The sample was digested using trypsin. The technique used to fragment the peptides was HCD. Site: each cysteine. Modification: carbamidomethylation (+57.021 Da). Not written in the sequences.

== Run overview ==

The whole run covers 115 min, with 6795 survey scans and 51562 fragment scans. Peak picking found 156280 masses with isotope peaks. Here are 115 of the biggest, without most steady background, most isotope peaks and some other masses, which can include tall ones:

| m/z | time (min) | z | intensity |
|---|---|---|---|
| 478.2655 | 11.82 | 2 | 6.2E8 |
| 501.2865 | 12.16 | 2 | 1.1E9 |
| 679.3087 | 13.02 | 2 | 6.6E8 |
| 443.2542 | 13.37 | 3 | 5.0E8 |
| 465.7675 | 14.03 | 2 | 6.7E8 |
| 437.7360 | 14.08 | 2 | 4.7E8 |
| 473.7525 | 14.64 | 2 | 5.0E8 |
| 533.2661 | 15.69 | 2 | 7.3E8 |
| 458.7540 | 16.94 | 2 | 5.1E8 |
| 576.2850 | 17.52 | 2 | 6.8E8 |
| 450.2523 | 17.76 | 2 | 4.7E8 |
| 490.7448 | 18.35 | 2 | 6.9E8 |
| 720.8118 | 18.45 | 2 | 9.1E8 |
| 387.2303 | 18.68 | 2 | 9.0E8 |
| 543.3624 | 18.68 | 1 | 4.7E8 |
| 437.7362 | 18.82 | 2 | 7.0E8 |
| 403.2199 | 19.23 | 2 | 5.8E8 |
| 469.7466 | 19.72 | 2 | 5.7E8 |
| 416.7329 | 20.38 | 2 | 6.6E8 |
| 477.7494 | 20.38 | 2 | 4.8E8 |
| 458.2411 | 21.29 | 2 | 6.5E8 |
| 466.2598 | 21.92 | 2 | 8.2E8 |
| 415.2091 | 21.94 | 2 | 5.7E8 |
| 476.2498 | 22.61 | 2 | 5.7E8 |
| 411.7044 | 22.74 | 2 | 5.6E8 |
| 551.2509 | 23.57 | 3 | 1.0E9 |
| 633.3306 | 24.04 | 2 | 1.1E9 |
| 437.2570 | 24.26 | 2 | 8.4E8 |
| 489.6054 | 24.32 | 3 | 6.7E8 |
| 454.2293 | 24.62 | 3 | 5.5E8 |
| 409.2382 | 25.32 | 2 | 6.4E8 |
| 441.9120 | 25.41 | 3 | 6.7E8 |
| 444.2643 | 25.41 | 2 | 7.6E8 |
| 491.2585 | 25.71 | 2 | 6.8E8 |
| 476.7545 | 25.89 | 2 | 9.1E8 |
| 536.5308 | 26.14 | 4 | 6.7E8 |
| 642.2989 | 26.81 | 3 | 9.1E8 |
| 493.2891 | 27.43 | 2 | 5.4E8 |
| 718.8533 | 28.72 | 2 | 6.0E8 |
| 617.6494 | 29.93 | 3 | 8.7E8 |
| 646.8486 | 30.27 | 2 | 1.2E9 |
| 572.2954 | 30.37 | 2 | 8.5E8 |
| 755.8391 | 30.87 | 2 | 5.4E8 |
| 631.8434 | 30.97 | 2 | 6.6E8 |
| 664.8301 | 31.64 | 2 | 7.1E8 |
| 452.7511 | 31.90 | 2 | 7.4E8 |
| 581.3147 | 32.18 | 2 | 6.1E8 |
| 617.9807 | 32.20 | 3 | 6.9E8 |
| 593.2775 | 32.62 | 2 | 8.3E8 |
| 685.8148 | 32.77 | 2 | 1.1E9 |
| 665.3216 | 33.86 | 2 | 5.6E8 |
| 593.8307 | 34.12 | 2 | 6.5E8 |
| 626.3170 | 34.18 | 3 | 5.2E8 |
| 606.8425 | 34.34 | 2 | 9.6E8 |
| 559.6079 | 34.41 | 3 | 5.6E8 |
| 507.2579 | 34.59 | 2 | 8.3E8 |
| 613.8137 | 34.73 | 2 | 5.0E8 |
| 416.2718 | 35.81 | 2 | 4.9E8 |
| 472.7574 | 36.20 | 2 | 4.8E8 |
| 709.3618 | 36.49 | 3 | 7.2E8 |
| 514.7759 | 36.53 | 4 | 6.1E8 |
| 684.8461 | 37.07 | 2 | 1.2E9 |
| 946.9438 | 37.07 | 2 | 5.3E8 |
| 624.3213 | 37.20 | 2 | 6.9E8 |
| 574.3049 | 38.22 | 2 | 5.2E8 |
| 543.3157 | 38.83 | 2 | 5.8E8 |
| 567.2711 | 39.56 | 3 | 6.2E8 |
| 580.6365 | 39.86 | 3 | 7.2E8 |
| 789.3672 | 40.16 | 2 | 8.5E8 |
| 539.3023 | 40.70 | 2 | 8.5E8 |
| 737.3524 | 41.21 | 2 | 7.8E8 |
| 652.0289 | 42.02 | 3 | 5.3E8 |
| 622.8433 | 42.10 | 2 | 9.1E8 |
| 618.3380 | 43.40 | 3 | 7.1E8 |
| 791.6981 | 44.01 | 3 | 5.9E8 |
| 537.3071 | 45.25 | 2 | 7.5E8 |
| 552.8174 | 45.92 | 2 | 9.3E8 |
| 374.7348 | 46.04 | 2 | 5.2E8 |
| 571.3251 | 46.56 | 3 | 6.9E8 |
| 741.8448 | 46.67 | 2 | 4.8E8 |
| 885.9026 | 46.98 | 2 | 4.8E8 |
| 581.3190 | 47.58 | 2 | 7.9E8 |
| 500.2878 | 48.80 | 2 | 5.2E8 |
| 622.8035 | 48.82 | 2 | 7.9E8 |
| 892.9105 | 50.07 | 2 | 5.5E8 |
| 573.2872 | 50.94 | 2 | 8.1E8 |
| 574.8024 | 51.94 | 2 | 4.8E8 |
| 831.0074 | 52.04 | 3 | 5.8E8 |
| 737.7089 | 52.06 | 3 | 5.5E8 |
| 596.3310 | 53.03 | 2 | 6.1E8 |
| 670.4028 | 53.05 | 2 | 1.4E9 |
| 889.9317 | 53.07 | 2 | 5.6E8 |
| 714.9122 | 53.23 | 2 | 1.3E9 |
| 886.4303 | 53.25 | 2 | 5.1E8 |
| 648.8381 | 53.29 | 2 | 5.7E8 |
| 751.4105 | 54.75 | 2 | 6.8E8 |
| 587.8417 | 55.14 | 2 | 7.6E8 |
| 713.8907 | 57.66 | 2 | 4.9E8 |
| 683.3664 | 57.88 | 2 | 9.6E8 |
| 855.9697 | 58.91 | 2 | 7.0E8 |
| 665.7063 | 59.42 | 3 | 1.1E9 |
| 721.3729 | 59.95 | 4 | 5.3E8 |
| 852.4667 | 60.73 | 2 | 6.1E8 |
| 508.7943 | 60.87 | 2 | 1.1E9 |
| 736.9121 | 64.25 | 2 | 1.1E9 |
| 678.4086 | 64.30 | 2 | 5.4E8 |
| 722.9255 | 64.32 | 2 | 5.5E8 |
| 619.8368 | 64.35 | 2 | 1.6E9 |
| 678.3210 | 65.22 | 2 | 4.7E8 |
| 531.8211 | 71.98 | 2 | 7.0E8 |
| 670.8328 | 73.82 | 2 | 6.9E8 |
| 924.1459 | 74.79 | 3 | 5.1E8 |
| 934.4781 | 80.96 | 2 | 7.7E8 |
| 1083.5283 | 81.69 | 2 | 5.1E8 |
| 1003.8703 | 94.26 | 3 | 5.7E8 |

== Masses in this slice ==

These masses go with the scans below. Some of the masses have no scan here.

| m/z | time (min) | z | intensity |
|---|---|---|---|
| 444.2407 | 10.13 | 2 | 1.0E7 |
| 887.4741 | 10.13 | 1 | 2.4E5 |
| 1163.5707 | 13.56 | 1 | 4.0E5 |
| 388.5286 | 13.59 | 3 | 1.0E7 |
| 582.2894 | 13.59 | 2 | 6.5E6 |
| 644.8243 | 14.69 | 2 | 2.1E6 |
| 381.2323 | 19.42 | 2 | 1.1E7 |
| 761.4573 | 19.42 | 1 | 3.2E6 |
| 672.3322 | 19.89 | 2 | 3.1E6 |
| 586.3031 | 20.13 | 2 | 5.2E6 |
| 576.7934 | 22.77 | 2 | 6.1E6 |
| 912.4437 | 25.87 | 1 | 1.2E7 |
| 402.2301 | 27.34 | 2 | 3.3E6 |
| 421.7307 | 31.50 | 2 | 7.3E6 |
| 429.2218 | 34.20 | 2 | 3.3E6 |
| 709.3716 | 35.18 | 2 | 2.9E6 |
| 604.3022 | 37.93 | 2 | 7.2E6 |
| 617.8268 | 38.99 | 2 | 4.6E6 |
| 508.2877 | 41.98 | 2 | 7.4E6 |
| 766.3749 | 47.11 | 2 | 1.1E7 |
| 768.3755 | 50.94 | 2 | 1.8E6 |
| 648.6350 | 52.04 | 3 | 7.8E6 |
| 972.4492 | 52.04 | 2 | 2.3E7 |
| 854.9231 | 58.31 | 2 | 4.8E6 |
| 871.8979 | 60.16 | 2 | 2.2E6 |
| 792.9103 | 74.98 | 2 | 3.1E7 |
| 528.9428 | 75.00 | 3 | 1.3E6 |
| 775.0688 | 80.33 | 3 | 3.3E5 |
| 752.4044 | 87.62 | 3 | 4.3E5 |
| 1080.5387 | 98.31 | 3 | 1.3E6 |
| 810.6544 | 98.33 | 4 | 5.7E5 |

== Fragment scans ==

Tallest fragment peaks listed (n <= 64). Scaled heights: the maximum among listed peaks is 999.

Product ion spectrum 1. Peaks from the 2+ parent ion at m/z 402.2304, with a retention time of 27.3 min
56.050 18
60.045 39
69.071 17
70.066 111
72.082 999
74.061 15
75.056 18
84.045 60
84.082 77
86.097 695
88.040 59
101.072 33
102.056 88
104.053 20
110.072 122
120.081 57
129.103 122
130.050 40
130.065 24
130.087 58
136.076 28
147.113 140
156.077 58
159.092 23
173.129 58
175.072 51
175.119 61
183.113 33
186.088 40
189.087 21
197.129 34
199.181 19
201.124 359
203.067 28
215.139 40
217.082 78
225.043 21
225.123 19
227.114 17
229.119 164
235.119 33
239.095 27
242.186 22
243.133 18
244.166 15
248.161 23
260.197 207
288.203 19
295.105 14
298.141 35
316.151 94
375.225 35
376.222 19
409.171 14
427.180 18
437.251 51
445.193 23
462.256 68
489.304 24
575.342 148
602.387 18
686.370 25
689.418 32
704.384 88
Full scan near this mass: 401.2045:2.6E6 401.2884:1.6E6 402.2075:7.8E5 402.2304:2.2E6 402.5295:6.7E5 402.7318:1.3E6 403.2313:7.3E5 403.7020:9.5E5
Peaks accounted for:
147.113	y1
260.197	y2
375.225	y3
462.256	y4
575.342	y5
704.384	y6
229.119	b2
129.103	y1-H2O
130.087	y1-NH3
242.186	y2-H2O
686.370	y6-H2O
201.124	a2
175.072	internal SD-CO
203.067	internal SD
215.139	internal EL-CO
225.123	internal EL-H2O
243.133	internal EL
298.141	internal LSD-H2O
316.151	internal LSD
445.193	internal ELSD
60.045	immonium S
72.082	immonium V
84.045	immonium E-H2O
84.082	immonium K-NH3
86.097	immonium L/I
88.040	immonium D
102.056	immonium E
Top hit: VELSDLK
Assignment confidence: high, 99%
Other contenders: none close

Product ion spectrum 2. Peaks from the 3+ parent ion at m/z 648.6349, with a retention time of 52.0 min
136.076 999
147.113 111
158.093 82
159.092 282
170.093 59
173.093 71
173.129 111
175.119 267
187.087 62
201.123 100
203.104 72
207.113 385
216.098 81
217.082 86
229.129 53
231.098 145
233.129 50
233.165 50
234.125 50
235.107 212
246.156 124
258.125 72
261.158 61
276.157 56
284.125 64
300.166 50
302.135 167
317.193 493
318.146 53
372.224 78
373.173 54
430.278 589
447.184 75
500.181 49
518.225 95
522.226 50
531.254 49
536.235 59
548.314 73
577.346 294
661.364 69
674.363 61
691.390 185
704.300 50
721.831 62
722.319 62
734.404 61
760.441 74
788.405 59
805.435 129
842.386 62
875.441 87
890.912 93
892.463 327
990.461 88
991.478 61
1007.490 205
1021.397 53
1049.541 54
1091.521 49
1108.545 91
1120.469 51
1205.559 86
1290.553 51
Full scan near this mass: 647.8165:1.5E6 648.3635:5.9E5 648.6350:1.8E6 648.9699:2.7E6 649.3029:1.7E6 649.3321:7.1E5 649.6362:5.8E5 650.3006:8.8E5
Peaks accounted for:
175.119	y1
246.156	y2
317.193	y3
430.278	y4
577.346	y5
691.390	y6
805.435	y7
892.463	y8
1007.490	y9
1108.545	y10
890.912	y16++
235.107	b2
536.235	b5
722.319	b6
158.093	y1-NH3
229.129	y2-NH3
300.166	y3-NH3
674.363	y6-NH3
788.405	y7-NH3
875.441	y8-NH3
990.461	y9-NH3
1091.521	y10-NH3
1205.559	y11-NH3
318.146	b3-H2O
447.184	b4-H2O
518.225	b5-H2O
704.300	b6-H2O
207.113	a2
173.093	internal AT
203.104	internal TE-CO
216.098	internal NT
217.082	internal TD
231.098	internal TE
233.165	internal FL-CO
258.125	internal AW
261.158	internal FL
284.125	internal ATE-H2O
302.135	internal ATE
373.173	internal ATEA
136.076	immonium Y
159.092	immonium W
Top hit: YATEAWNTDSNNFLAAR
Assignment confidence: high, 99%
Other contenders: none close

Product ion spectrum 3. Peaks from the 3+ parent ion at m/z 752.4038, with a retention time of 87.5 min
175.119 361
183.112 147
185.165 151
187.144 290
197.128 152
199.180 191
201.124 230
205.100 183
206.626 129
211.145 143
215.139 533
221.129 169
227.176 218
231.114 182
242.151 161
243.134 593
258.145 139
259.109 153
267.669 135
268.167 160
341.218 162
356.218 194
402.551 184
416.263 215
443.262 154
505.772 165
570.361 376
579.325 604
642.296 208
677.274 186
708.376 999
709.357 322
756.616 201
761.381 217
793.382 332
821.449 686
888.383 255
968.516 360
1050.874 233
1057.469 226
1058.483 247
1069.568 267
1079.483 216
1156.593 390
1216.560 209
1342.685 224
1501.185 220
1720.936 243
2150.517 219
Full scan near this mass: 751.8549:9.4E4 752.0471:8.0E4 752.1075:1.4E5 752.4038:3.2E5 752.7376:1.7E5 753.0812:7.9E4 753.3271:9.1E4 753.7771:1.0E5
Peaks accounted for:
175.119	y1
416.263	y3
579.325	y4
708.376	y5
821.449	y6
968.516	y7
1069.568	y8
1156.593	y9
243.134	b2
356.218	b3
215.139	a2
183.112	internal VT-H2O
199.180	internal IL-CO
201.124	internal VT
227.176	internal IL
242.151	internal IQ
258.145	internal VTG
341.218	internal ILN
Top hit: LEILNVTGSTASTFLEYIQR
Assignment confidence: high, 99%
Other contenders: none close

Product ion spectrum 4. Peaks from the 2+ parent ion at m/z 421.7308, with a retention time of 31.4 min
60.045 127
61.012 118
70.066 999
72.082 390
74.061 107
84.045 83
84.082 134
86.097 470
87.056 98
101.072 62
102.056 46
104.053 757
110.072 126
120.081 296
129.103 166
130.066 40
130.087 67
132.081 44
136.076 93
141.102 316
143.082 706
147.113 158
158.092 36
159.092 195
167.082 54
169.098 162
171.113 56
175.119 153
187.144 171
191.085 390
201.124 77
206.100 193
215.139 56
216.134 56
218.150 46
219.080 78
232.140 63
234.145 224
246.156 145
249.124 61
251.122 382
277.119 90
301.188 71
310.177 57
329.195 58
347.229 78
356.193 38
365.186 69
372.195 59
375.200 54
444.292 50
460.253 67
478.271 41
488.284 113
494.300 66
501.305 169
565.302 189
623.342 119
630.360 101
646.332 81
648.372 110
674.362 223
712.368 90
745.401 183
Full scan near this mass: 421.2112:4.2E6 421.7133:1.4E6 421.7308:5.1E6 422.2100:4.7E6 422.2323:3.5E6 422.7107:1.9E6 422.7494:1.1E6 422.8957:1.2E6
Peaks accounted for:
175.119	y1
246.156	y2
375.200	y3
488.284	y4
674.362	y5
745.401	y6
169.098	b2
158.092	y1-NH3
141.102	a2
70.066	immonium P
84.045	immonium E-H2O
86.097	immonium L/I
102.056	immonium E
159.092	immonium W
Top hit: PAWLEAR
Assignment confidence: fairly high, 90%
Other contenders: none close

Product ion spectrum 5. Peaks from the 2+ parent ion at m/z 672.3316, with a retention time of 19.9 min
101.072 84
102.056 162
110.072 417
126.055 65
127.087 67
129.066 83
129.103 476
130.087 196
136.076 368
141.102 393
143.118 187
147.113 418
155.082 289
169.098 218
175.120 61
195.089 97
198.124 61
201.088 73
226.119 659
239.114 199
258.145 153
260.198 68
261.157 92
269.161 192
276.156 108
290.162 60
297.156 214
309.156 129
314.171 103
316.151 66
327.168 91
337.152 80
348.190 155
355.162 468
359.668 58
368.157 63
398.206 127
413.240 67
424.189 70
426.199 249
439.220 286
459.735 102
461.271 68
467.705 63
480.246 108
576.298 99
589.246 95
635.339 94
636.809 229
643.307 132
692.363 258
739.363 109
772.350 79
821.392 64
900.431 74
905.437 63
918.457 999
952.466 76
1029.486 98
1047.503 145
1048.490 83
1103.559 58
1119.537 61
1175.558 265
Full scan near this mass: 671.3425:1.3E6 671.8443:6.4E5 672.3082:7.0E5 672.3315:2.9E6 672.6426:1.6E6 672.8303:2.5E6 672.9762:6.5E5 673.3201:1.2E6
Peaks accounted for:
147.113	y1
276.156	y2
439.220	y3
635.339	y5
692.363	y6
918.457	y8
459.735	y8++
1047.503	y9
1175.558	y11
636.809	y12++
169.098	b2
226.119	b3
297.156	b4
426.199	b5
905.437	b10
129.103	y1-H2O
130.087	y1-NH3
258.145	y2-H2O
1029.486	y9-H2O
141.102	a2
198.124	a3
269.161	a4
398.206	a5
101.072	internal GA-CO
127.087	internal PG-CO
129.066	internal GA
155.082	internal PG
201.088	internal AE
355.162	internal PGAE
480.246	internal PEGPV
643.307	internal PEGPVY
102.056	immonium E
136.076	immonium Y
Top hit: APGAEPEGPVYEK
Assignment confidence: high, 99%
Other contenders: none close

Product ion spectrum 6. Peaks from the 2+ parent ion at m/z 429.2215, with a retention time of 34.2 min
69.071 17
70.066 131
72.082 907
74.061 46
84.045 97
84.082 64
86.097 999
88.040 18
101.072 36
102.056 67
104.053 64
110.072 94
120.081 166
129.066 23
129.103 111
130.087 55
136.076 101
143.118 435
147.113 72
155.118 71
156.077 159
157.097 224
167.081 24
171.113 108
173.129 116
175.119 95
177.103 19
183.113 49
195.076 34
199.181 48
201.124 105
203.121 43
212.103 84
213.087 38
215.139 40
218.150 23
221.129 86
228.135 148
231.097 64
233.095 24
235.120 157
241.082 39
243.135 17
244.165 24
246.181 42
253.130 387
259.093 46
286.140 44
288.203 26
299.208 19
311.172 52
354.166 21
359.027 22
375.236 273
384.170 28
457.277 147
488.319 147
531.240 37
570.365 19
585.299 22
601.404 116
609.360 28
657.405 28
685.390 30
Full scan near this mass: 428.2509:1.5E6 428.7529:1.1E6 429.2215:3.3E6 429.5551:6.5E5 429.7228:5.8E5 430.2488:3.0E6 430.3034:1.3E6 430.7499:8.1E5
Peaks accounted for:
156.077	y1
253.130	y2
384.170	y3
531.240	y4
157.097	b2
228.135	b3
235.120	y2-H2O
129.103	a2
70.066	immonium P
72.082	immonium V
104.053	immonium M
110.072	immonium H
120.081	immonium F
Top hit: VGAVFMPH
Assignment confidence: high, 99%
Other contenders: none close

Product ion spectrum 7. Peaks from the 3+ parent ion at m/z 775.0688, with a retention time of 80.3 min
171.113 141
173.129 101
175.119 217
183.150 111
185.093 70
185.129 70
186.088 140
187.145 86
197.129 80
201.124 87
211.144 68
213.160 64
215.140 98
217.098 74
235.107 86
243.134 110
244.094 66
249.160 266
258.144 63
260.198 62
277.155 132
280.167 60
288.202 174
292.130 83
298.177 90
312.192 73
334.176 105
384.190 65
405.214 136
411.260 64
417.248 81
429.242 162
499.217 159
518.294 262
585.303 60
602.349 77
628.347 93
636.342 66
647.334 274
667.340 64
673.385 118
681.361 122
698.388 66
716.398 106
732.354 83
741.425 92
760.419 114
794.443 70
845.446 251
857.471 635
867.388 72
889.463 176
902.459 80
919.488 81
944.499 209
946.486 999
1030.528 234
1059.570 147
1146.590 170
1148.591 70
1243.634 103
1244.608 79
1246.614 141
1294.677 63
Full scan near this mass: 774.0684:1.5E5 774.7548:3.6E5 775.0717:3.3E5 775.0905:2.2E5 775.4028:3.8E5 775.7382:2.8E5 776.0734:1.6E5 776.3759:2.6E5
Peaks accounted for:
175.119	y1
288.202	y2
417.248	y3
518.294	y4
647.334	y5
889.463	y7
946.486	y8
1059.570	y9
1146.590	y10
211.144	b2
312.192	b3
411.260	b4
716.398	b7
845.446	b8
902.459	b9
1030.528	b10
698.388	b7-H2O
1246.614	b12-H2O
183.150	a2
171.113	internal LG
173.129	internal TV-CO
186.088	internal GQ
201.124	internal TV
215.140	internal LE-CO
217.098	internal FS-H2O
235.107	internal FS
243.134	internal LE
258.144	internal SLG
280.167	internal PTV-H2O
298.177	internal PTV
Top hit: IPTVFSAEGQFSLGLEETELR
Assignment confidence: high, 98%
Other contenders: none close
Probable second peptide in the scan: YLGAYLLATLGGNASPSAQDVLK [z=3] - y2 260.198, b2 277.155, b3 334.176, b4 405.214, y5 602.349, y6 673.385, b6 681.361, y7 760.419, b7 794.443, y8 857.471, y9 944.499, y13 1243.634

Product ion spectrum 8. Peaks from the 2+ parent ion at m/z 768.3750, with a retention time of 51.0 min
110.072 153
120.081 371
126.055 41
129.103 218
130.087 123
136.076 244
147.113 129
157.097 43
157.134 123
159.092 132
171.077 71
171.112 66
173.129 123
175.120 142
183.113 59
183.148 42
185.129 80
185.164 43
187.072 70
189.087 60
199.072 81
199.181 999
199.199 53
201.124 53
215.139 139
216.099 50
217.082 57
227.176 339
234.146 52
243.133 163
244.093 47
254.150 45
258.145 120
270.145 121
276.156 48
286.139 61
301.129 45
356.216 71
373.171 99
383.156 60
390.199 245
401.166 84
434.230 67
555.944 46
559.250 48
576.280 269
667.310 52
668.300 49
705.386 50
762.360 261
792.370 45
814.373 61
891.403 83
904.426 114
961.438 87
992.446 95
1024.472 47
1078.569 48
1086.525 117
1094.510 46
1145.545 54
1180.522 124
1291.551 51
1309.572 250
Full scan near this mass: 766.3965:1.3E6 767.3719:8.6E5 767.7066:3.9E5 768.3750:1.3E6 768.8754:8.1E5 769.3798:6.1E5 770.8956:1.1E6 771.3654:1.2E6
Peaks accounted for:
147.113	y1
276.156	y2
390.199	y3
576.280	y4
762.360	y5
891.403	y6
992.446	y7
1180.522	y9
1309.572	y10
227.176	b2
356.216	b3
129.103	y1-H2O
130.087	y1-NH3
258.145	y2-H2O
373.171	y3-NH3
559.250	y4-NH3
1291.551	y10-H2O
199.181	a2
171.077	internal ST-H2O
189.087	internal ST
199.072	internal ES-H2O
215.139	internal IE-CO
216.099	internal NE-CO
217.082	internal ES
243.133	internal IE
244.093	internal NE
301.129	internal WN
159.092	immonium W
Top hit: LIESTTEWWNEK
Assignment confidence: high, 99%
Other contenders: none close

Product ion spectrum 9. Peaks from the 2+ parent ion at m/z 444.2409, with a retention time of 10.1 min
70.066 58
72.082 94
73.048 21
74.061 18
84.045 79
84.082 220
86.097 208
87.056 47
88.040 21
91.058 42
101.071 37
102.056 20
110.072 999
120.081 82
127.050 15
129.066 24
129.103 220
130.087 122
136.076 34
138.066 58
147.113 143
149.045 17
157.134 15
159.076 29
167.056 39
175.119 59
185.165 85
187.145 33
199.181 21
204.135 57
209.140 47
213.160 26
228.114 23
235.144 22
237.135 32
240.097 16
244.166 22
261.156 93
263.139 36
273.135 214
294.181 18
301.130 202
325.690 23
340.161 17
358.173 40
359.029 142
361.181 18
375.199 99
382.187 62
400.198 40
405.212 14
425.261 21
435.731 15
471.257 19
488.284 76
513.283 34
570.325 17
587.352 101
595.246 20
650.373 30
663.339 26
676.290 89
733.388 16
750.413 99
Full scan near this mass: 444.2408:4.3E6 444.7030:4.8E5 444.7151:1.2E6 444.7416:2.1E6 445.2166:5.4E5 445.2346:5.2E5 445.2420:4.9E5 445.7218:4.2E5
Peaks accounted for:
147.113	y1
204.135	y2
261.156	y3
375.199	y4
488.284	y5
587.352	y6
294.181	y6++
750.413	y7
301.130	b2
400.198	b3
513.283	b4
129.103	y1-H2O
130.087	y1-NH3
358.173	y4-NH3
471.257	y5-NH3
570.325	y6-NH3
733.388	y7-NH3
382.187	b3-H2O
273.135	a2
435.731	prec-NH3++
185.165	internal VL-CO
213.160	internal VL
235.144	internal YV-CO
263.139	internal YV
72.082	immonium V
84.082	immonium K-NH3
86.097	immonium L/I
87.056	immonium N
110.072	immonium H
136.076	immonium Y
Top hit: HYVLNGGK
Assignment confidence: high, 99%
Other contenders: none close

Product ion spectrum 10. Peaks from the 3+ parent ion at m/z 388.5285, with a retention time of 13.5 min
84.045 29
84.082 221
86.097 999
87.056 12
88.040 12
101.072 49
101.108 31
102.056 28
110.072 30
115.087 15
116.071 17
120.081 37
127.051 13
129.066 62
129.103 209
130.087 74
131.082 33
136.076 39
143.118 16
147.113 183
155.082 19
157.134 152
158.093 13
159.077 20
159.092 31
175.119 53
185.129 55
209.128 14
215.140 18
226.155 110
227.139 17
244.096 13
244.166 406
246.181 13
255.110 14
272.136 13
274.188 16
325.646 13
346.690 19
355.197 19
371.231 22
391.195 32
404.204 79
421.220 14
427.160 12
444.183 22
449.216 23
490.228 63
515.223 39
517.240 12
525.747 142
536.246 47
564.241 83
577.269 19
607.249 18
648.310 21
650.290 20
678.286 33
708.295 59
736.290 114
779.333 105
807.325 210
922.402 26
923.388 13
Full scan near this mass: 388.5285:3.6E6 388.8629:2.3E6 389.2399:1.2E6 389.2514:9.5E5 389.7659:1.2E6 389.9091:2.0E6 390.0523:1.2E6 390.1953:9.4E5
Peaks accounted for:
147.113	y1
244.166	y2
346.690	y5++
404.204	y6++
490.228	y8++
525.747	y9++
185.129	b2
129.103	y1-H2O
130.087	y1-NH3
226.155	y2-H2O
227.139	y2-NH3
355.197	y3-H2O
157.134	a2
101.072	internal AG-CO
129.066	internal AG
272.136	internal DR
444.183	internal GDDR
449.216	internal RYE
564.241	internal DRYE
84.045	immonium E-H2O
84.082	immonium K-NH3
86.097	immonium L/I
88.040	immonium D
101.108	immonium K
102.056	immonium E
136.076	immonium Y
Top hit: LAGDDRYEPK
Assignment confidence: high, 99%
Other contenders: none close

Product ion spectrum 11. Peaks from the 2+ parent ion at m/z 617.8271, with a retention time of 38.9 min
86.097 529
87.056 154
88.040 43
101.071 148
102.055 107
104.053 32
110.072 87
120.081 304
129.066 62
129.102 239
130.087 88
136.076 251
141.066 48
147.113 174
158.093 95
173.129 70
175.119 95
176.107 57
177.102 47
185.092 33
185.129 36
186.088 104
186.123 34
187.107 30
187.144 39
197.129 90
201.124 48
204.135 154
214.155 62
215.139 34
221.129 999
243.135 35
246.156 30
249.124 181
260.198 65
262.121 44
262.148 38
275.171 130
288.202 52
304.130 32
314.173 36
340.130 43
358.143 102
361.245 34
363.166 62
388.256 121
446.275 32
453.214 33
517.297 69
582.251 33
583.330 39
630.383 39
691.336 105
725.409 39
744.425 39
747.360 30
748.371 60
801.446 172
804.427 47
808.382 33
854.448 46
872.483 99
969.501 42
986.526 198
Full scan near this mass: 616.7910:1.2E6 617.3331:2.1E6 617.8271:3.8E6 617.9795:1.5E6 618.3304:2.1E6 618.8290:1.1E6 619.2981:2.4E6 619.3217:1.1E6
Peaks accounted for:
147.113	y1
204.135	y2
275.171	y3
388.256	y4
517.297	y5
630.383	y6
744.425	y7
801.446	y8
872.483	y9
986.526	y10
249.124	b2
363.166	b3
129.102	y1-H2O
130.087	y1-NH3
186.123	y2-H2O
187.107	y2-NH3
969.501	y10-NH3
221.129	a2
101.071	internal AG-CO
129.066	internal AG
158.093	internal NA-CO
185.129	internal LA
186.088	internal NA
215.139	internal LE-CO
243.135	internal LE
262.121	internal FN
314.173	internal ELA
86.097	immonium L/I
87.056	immonium N
102.055	immonium E
120.081	immonium F
Top hit: TFNAGNLELAGK
Assignment confidence: high, 99%
Other contenders: none close

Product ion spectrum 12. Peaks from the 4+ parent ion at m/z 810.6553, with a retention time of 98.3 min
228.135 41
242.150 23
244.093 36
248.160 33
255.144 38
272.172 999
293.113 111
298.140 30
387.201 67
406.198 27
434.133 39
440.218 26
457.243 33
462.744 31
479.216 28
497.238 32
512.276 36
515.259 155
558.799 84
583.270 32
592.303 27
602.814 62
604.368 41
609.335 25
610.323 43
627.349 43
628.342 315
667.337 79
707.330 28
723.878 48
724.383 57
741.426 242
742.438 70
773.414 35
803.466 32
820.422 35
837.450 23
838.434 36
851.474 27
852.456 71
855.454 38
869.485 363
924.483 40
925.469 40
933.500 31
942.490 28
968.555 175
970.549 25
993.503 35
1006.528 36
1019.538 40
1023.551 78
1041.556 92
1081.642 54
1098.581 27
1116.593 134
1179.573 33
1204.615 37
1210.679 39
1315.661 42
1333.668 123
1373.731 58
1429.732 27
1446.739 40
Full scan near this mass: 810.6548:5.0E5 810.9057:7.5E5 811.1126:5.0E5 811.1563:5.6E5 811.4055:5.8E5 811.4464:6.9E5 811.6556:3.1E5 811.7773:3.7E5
Peaks accounted for:
248.160	y2
604.368	y6
803.466	y8
1019.538	y10
1116.593	y11
558.799	y11++
244.093	b3
583.270	b6
993.503	b10
1179.573	b11
1098.581	y11-H2O
Top hit: GGEEPLPEAIWWLLCTGDVPSEAQTAAITK
Assignment confidence: fairly high, 90%
Other contenders: none close

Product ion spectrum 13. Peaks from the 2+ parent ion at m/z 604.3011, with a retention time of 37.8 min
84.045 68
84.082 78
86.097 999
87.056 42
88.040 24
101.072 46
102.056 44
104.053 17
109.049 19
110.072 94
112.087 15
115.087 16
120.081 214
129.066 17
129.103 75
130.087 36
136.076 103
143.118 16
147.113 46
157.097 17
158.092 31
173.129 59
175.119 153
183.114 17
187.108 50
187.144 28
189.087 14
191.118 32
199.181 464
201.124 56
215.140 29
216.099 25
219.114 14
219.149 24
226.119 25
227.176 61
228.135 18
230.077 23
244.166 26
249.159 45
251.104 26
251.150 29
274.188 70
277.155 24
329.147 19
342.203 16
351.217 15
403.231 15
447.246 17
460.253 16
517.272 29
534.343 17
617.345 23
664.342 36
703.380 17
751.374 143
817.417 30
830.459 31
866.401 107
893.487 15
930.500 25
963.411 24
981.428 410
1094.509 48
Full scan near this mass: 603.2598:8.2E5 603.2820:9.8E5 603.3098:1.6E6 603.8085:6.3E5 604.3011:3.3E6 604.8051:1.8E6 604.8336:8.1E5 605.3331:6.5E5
Peaks accounted for:
175.119	y1
274.188	y2
403.231	y3
517.272	y4
664.342	y5
751.374	y6
866.401	y7
981.428	y8
1094.509	y9
227.176	b2
342.203	b3
158.092	y1-NH3
963.411	y8-H2O
199.181	a2
84.045	immonium E-H2O
86.097	immonium L/I
87.056	immonium N
88.040	immonium D
102.056	immonium E
112.087	immonium R-NH3
120.081	immonium F
Top hit: LIDDSFNEVR
Assignment confidence: high, 99%
Other contenders: none close

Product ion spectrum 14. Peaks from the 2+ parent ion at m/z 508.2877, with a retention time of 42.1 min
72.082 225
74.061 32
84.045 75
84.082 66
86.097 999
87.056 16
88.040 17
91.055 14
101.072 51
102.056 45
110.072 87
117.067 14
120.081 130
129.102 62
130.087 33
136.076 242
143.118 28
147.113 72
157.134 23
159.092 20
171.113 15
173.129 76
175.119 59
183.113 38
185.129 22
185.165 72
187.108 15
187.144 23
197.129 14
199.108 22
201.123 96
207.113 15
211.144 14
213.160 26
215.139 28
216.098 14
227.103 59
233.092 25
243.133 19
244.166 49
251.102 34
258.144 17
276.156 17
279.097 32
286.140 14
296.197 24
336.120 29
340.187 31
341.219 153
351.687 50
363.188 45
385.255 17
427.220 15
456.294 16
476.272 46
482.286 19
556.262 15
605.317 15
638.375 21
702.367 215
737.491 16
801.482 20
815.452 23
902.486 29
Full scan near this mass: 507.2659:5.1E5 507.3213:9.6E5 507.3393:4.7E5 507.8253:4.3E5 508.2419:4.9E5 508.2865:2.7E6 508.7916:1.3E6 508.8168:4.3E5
Peaks accounted for:
147.113	y1
276.156	y2
363.188	y3
476.272	y4
605.317	y5
702.367	y6
351.687	y6++
815.452	y7
902.486	y8
201.123	b2
129.102	y1-H2O
130.087	y1-NH3
258.144	y2-H2O
183.113	b2-H2O
296.197	b3-H2O
173.129	a2
199.108	internal PE-CO
211.144	internal IP
215.139	internal EL-CO
227.103	internal PE
243.133	internal EL
340.187	internal IPE
427.220	internal SIPE
556.262	internal PELSE
84.045	immonium E-H2O
84.082	immonium K-NH3
86.097	immonium L/I
102.056	immonium E
Top hit: ISIPELSEK
Assignment confidence: high, 99%
Other contenders: none close

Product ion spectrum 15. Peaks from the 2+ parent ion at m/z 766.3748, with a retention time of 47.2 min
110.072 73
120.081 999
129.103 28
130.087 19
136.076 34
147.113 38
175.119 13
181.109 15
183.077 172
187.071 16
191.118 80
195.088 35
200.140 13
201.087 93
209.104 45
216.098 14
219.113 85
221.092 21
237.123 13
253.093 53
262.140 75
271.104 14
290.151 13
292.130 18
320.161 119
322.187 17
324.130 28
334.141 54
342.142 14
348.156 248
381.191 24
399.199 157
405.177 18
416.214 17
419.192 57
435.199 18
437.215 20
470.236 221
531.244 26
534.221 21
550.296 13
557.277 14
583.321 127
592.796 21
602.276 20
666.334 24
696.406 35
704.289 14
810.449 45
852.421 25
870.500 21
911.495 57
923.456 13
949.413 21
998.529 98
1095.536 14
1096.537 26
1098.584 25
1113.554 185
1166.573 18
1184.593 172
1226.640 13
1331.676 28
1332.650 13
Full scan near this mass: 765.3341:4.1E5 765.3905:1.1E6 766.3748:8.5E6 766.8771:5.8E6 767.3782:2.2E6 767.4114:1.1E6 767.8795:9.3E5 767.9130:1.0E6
Peaks accounted for:
147.113	y1
262.140	y2
399.199	y3
470.236	y4
583.321	y5
696.406	y6
810.449	y7
911.495	y8
998.529	y9
1113.554	y10
557.277	y10++
1184.593	y11
592.796	y11++
666.334	y12++
201.087	b2
348.156	b3
419.192	b4
534.221	b5
129.103	y1-H2O
130.087	y1-NH3
381.191	y3-H2O
1095.536	y10-H2O
1096.537	y10-NH3
1166.573	y11-H2O
183.077	b2-H2O
704.289	b7-H2O
320.161	a3
181.109	internal AH-CO
187.071	internal AD
191.118	internal AF-CO
209.104	internal AH
216.098	internal TN
219.113	internal AF
253.093	internal HD
290.151	internal AFA
322.187	internal IAH
324.130	internal AHD
334.141	internal FAD
405.177	internal AFAD
416.214	internal STNI
437.215	internal IAHD
110.072	immonium H
120.081	immonium F
Top hit: (+42.01)-SAFADSTNIIAHDK
Assignment confidence: high, 99%
Other contenders: none close

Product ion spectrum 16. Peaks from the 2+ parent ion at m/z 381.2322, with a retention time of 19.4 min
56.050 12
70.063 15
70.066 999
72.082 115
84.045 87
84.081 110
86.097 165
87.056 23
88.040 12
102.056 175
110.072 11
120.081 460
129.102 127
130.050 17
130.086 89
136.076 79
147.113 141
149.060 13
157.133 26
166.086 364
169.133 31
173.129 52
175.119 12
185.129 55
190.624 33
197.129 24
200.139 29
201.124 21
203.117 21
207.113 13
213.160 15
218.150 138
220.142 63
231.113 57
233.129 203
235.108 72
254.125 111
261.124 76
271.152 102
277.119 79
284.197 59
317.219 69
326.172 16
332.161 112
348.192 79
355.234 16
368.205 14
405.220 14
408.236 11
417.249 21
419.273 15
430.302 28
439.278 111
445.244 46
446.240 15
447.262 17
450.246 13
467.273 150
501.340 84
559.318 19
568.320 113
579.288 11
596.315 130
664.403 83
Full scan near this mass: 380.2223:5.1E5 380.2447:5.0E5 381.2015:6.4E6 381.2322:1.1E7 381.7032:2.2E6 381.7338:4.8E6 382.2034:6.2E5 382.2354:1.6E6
Peaks accounted for:
147.113	y1
218.150	y2
317.219	y3
430.302	y4
501.340	y5
664.403	y6
261.124	b2
332.161	b3
445.244	b4
129.102	y1-H2O
130.086	y1-NH3
200.139	y2-H2O
201.124	y2-NH3
233.129	a2
417.249	a4
157.133	internal AL-CO
185.129	internal AL
207.113	internal YA-CO
213.160	internal LV
235.108	internal YA
284.197	internal ALV
348.192	internal YAL
355.234	internal ALVA
447.262	internal YALV
70.066	immonium P
72.082	immonium V
84.081	immonium K-NH3
86.097	immonium L/I
136.076	immonium Y
Top hit: PYALVAK
Assignment confidence: high, 99%
Other contenders: none close

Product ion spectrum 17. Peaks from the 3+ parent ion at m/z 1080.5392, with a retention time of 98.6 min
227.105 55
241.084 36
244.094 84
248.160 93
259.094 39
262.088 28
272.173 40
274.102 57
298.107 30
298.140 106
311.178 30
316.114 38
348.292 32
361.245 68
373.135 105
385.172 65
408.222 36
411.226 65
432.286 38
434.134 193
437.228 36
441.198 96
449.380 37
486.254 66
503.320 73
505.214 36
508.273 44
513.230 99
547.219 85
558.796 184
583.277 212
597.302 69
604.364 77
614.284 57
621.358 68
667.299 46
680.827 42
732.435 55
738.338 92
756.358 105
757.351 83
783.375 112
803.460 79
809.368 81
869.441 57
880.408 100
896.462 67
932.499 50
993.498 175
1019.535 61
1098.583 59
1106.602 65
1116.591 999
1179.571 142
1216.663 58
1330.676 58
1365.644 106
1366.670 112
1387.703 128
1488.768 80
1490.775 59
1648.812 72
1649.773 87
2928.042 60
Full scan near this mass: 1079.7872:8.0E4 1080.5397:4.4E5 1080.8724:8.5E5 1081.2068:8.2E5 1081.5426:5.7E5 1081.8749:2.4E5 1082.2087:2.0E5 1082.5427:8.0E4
Same neutral mass as scan 12, at another charge and at about the same time. The peaks in common include that scan's b10, b11, y2, y6, y8, y10, y11 and y11++.
Peaks accounted for:
248.160	y2
361.245	y3
432.286	y4
503.320	y5
604.364	y6
732.435	y7
803.460	y8
932.499	y9
1019.535	y10
1116.591	y11
558.796	y11++
1330.676	y13
1387.703	y14
1488.768	y15
1648.812	y16
244.094	b3
373.135	b4
583.277	b6
809.368	b8
880.408	b9
993.498	b10
1179.571	b11
1365.644	b12
1098.583	y11-H2O
227.105	internal EP
241.084	internal EE-H2O
259.094	internal EE
262.088	internal CT
274.102	internal TGD
298.140	internal PEA
316.114	internal GEE
385.172	internal PSEA
411.226	internal LPEA
434.134	internal CTGD
486.254	internal IWW
508.273	internal PLPEA
513.230	internal PSEAQ
597.302	internal PEAIW
621.358	internal PLPEAI
Top hit: GGEEPLPEAIWWLLCTGDVPSEAQTAAITK
Assignment confidence: high, 99%
Other contenders: none close

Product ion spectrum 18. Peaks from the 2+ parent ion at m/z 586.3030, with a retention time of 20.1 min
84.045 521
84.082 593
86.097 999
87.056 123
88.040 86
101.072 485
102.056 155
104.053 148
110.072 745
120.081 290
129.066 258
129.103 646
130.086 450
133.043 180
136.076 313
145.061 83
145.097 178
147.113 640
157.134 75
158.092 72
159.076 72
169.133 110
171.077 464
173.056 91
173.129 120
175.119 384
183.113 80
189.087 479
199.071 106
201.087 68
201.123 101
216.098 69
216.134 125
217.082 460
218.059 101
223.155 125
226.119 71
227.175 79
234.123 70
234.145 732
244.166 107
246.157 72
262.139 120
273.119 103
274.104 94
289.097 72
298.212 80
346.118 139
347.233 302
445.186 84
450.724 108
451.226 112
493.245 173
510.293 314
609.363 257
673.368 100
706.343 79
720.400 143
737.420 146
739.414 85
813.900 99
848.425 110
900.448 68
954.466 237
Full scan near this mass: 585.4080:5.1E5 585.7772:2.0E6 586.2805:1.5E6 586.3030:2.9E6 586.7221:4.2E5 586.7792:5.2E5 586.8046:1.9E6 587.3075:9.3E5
Peaks accounted for:
147.113	y1
262.139	y2
900.448	y8
450.724	y8++
159.076	b2
129.103	y1-H2O
130.086	y1-NH3
244.166	a3
84.045	immonium E-H2O
84.082	immonium K-NH3
86.097	immonium L/I
88.040	immonium D
102.056	immonium E
110.072	immonium H
451.226	y8++ M+1
Top hit: TGLHETASIDK
Assignment confidence: low, 55%
Other contenders: none close

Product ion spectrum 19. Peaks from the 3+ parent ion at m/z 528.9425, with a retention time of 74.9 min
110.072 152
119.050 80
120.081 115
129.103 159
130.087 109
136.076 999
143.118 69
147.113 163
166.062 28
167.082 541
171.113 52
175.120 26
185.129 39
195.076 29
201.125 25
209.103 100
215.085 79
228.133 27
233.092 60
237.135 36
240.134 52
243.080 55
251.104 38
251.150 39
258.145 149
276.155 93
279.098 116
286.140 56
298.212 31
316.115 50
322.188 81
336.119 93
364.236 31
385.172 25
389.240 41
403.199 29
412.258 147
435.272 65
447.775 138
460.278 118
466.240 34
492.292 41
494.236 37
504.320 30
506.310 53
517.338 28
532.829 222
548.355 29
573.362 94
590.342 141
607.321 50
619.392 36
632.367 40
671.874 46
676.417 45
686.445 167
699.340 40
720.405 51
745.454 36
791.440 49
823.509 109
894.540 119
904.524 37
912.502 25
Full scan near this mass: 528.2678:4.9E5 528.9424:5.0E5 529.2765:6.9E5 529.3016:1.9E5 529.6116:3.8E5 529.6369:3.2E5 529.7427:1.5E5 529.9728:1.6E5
Peaks accounted for:
147.113	y1
276.155	y2
389.240	y3
460.278	y4
573.362	y5
686.445	y6
823.509	y7
412.258	y7++
894.540	y8
447.775	y8++
504.320	y9++
532.829	y10++
590.342	y11++
671.874	y12++
243.080	b2
129.103	y1-H2O
130.087	y1-NH3
258.145	y2-H2O
215.085	a2
143.118	internal GI-CO
171.113	internal GI
185.129	internal IA
209.103	internal AH
251.104	internal YD-CO
251.150	internal HL
279.098	internal YD
286.140	internal DGI
298.212	internal LIA
322.188	internal IAH
336.119	internal YDG
364.236	internal HLI
435.272	internal IAHL
110.072	immonium H
136.076	immonium Y
Top hit: (-17.03)-QMYDGIAHLIALEK
Assignment confidence: high, 99%
Other contenders: none close

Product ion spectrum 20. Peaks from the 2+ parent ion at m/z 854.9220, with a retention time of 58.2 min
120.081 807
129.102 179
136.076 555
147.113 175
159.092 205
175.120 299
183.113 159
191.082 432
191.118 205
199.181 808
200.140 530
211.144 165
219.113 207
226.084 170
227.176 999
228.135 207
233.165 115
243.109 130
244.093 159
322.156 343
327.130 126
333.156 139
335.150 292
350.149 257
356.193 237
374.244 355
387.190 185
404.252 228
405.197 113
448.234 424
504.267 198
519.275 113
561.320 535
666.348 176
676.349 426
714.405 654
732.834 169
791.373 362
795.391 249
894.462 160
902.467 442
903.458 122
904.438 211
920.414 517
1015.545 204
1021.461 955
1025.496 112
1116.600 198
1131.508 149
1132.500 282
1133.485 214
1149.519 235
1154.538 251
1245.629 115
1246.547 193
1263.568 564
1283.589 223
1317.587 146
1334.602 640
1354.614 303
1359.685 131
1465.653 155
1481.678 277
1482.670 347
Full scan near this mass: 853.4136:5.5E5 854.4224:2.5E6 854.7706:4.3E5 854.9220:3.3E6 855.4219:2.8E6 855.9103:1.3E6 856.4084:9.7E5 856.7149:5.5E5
Peaks accounted for:
147.113	y1
405.197	y3
504.267	y4
714.405	y6
902.467	y8
1015.545	y9
1116.600	y10
1245.629	y11
1359.685	y12
350.149	b2
129.102	y1-H2O
387.190	y3-H2O
322.156	a2
136.076	immonium Y
159.092	immonium W
Top hit: YWNETLGMPIVEEK
Assignment confidence: high, 99%
Other contenders: none close
Probable second peptide in the scan: LLFANQTEDDILCR [z=2] - y1 175.120, b2 227.176, y2 335.150, b3 374.244, y3 448.234, y4 561.320, y5 676.349, y6 791.373, y7 920.414, y8 1021.461, y9 1149.519, y10 1263.568, y11 1334.602, y12 1481.678

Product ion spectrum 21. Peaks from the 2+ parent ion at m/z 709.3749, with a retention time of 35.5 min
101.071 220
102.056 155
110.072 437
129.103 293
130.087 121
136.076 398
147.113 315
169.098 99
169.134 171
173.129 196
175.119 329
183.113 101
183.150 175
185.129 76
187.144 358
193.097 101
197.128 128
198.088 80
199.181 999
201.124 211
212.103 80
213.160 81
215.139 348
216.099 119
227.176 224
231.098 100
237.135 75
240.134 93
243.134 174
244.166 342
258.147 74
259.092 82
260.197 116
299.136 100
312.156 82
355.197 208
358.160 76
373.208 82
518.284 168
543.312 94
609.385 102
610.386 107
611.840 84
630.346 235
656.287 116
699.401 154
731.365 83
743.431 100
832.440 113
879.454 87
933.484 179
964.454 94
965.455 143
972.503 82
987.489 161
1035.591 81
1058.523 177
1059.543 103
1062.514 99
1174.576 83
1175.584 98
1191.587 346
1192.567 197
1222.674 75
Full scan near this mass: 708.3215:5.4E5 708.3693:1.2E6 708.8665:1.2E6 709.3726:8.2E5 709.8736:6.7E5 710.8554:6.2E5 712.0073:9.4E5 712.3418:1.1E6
Peaks accounted for:
147.113	y1
260.197	y2
518.284	y4
832.440	y7
933.484	y8
1191.587	y10
227.176	b2
129.103	y1-H2O
130.087	y1-NH3
199.181	a2
358.160	internal VEE
102.056	immonium E
Top hit: LIEETNTVEELK
Assignment confidence: fairly high, 95%
Other contenders: none close
Probable second peptide in the scan: LSGTADEISGIEPK [z=2] - b2 201.124, y2 244.166, b3 258.147, y3 373.208, y5 543.312, y6 630.346, y7 743.431

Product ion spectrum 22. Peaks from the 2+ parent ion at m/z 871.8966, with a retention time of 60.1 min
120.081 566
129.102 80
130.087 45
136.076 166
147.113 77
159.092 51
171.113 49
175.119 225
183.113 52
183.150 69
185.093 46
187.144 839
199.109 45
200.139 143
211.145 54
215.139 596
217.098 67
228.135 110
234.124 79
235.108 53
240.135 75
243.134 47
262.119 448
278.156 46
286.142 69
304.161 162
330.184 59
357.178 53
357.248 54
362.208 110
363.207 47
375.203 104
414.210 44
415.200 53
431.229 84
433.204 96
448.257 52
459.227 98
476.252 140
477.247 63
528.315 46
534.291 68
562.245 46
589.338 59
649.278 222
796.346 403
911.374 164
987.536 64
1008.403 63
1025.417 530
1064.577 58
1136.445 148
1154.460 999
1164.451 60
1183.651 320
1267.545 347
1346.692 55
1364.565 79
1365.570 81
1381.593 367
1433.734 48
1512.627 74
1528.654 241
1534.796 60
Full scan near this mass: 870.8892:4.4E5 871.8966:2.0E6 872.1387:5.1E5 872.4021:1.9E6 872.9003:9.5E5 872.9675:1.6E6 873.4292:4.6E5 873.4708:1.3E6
Peaks accounted for:
175.119	y1
304.161	y2
433.204	y3
562.245	y4
649.278	y5
796.346	y6
911.374	y7
1025.417	y8
1154.460	y9
1267.545	y10
1381.593	y11
1528.654	y12
215.139	b2
362.208	b3
476.252	b4
589.338	b5
1136.445	y9-H2O
1364.565	y11-NH3
459.227	b4-NH3
187.144	a2
448.257	a4
200.139	internal NI-CO
217.098	internal FS-H2O
228.135	internal NI
234.124	internal FN-CO
235.108	internal FS
243.134	internal IE
262.119	internal FN
357.178	internal NIE
375.203	internal LFN
120.081	immonium F
1365.570	y11-NH3 M+1
Top hit: TLFNIENDFSEEER
Assignment confidence: high, 99%
Other contenders: none close

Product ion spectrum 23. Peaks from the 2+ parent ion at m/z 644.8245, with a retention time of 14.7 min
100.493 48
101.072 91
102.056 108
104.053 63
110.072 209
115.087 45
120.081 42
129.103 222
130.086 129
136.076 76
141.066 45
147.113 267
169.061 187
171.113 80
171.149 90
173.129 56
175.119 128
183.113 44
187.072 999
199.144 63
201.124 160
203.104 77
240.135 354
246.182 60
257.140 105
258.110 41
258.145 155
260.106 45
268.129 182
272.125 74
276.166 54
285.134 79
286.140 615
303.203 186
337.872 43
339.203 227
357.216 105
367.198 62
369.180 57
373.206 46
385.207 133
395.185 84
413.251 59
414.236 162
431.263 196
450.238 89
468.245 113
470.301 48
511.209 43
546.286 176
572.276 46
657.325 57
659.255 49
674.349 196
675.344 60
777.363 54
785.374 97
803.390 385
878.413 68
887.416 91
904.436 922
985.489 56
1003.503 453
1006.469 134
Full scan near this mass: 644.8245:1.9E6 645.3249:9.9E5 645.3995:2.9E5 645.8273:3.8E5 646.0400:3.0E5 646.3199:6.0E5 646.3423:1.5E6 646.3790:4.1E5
Peaks accounted for:
147.113	y1
246.182	y2
303.203	y3
431.263	y4
546.286	y5
674.349	y6
803.390	y7
904.436	y8
1003.503	y9
187.072	b2
286.140	b3
385.207	b4
129.103	y1-H2O
130.086	y1-NH3
413.251	y4-H2O
414.236	y4-NH3
657.325	y6-NH3
785.374	y7-H2O
887.416	y8-NH3
985.489	y9-H2O
169.061	b2-H2O
268.129	b3-H2O
367.198	b4-H2O
468.245	b5-H2O
102.056	a1
258.145	a3
357.216	a4
171.149	internal VV-CO
173.129	internal VT-CO
183.113	internal VT-H2O
199.144	internal VV
201.124	internal VT
258.110	internal EQ
101.072	immonium Q
Top hit: EGVVTEQDQGVK
Assignment confidence: high, 99%
Other contenders: none close

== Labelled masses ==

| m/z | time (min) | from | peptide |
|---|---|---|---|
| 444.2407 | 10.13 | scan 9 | HYVLNGGK |
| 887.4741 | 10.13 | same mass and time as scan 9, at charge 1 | HYVLNGGK |
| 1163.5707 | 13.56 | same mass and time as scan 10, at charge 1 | LAGDDRYEPK |
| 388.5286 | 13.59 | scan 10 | LAGDDRYEPK |
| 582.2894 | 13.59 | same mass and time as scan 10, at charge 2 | LAGDDRYEPK |
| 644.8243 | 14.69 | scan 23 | EGVVTEQDQGVK |
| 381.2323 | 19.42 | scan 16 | PYALVAK |
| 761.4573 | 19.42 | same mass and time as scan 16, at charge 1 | PYALVAK |
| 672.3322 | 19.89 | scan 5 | APGAEPEGPVYEK |
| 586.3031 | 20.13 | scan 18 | TGLHETASIDK (uncertain) |
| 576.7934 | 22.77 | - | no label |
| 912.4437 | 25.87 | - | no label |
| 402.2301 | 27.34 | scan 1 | VELSDLK |
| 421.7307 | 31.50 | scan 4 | PAWLEAR |
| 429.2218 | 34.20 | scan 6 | VGAVFMPH |
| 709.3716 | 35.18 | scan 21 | LIEETNTVEELK |
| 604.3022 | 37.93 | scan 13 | LIDDSFNEVR |
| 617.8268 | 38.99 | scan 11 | TFNAGNLELAGK |
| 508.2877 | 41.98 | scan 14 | ISIPELSEK |
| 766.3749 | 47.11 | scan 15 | (+42.01)-SAFADSTNIIAHDK |
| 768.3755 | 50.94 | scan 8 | LIESTTEWWNEK |
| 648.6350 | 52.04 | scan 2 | YATEAWNTDSNNFLAAR |
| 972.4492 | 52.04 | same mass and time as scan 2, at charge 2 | YATEAWNTDSNNFLAAR |
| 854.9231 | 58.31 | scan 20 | YWNETLGMPIVEEK |
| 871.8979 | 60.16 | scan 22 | TLFNIENDFSEEER |
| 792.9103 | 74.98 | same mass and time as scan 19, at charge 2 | (-17.03)-QMYDGIAHLIALEK |
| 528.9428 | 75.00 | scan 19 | (-17.03)-QMYDGIAHLIALEK |
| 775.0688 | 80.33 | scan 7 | IPTVFSAEGQFSLGLEETELR |
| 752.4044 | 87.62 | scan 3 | LEILNVTGSTASTFLEYIQR |
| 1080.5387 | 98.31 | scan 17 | GGEEPLPEAIWWLLCTGDVPSEAQTAAITK |
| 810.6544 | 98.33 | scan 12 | GGEEPLPEAIWWLLCTGDVPSEAQTAAITK |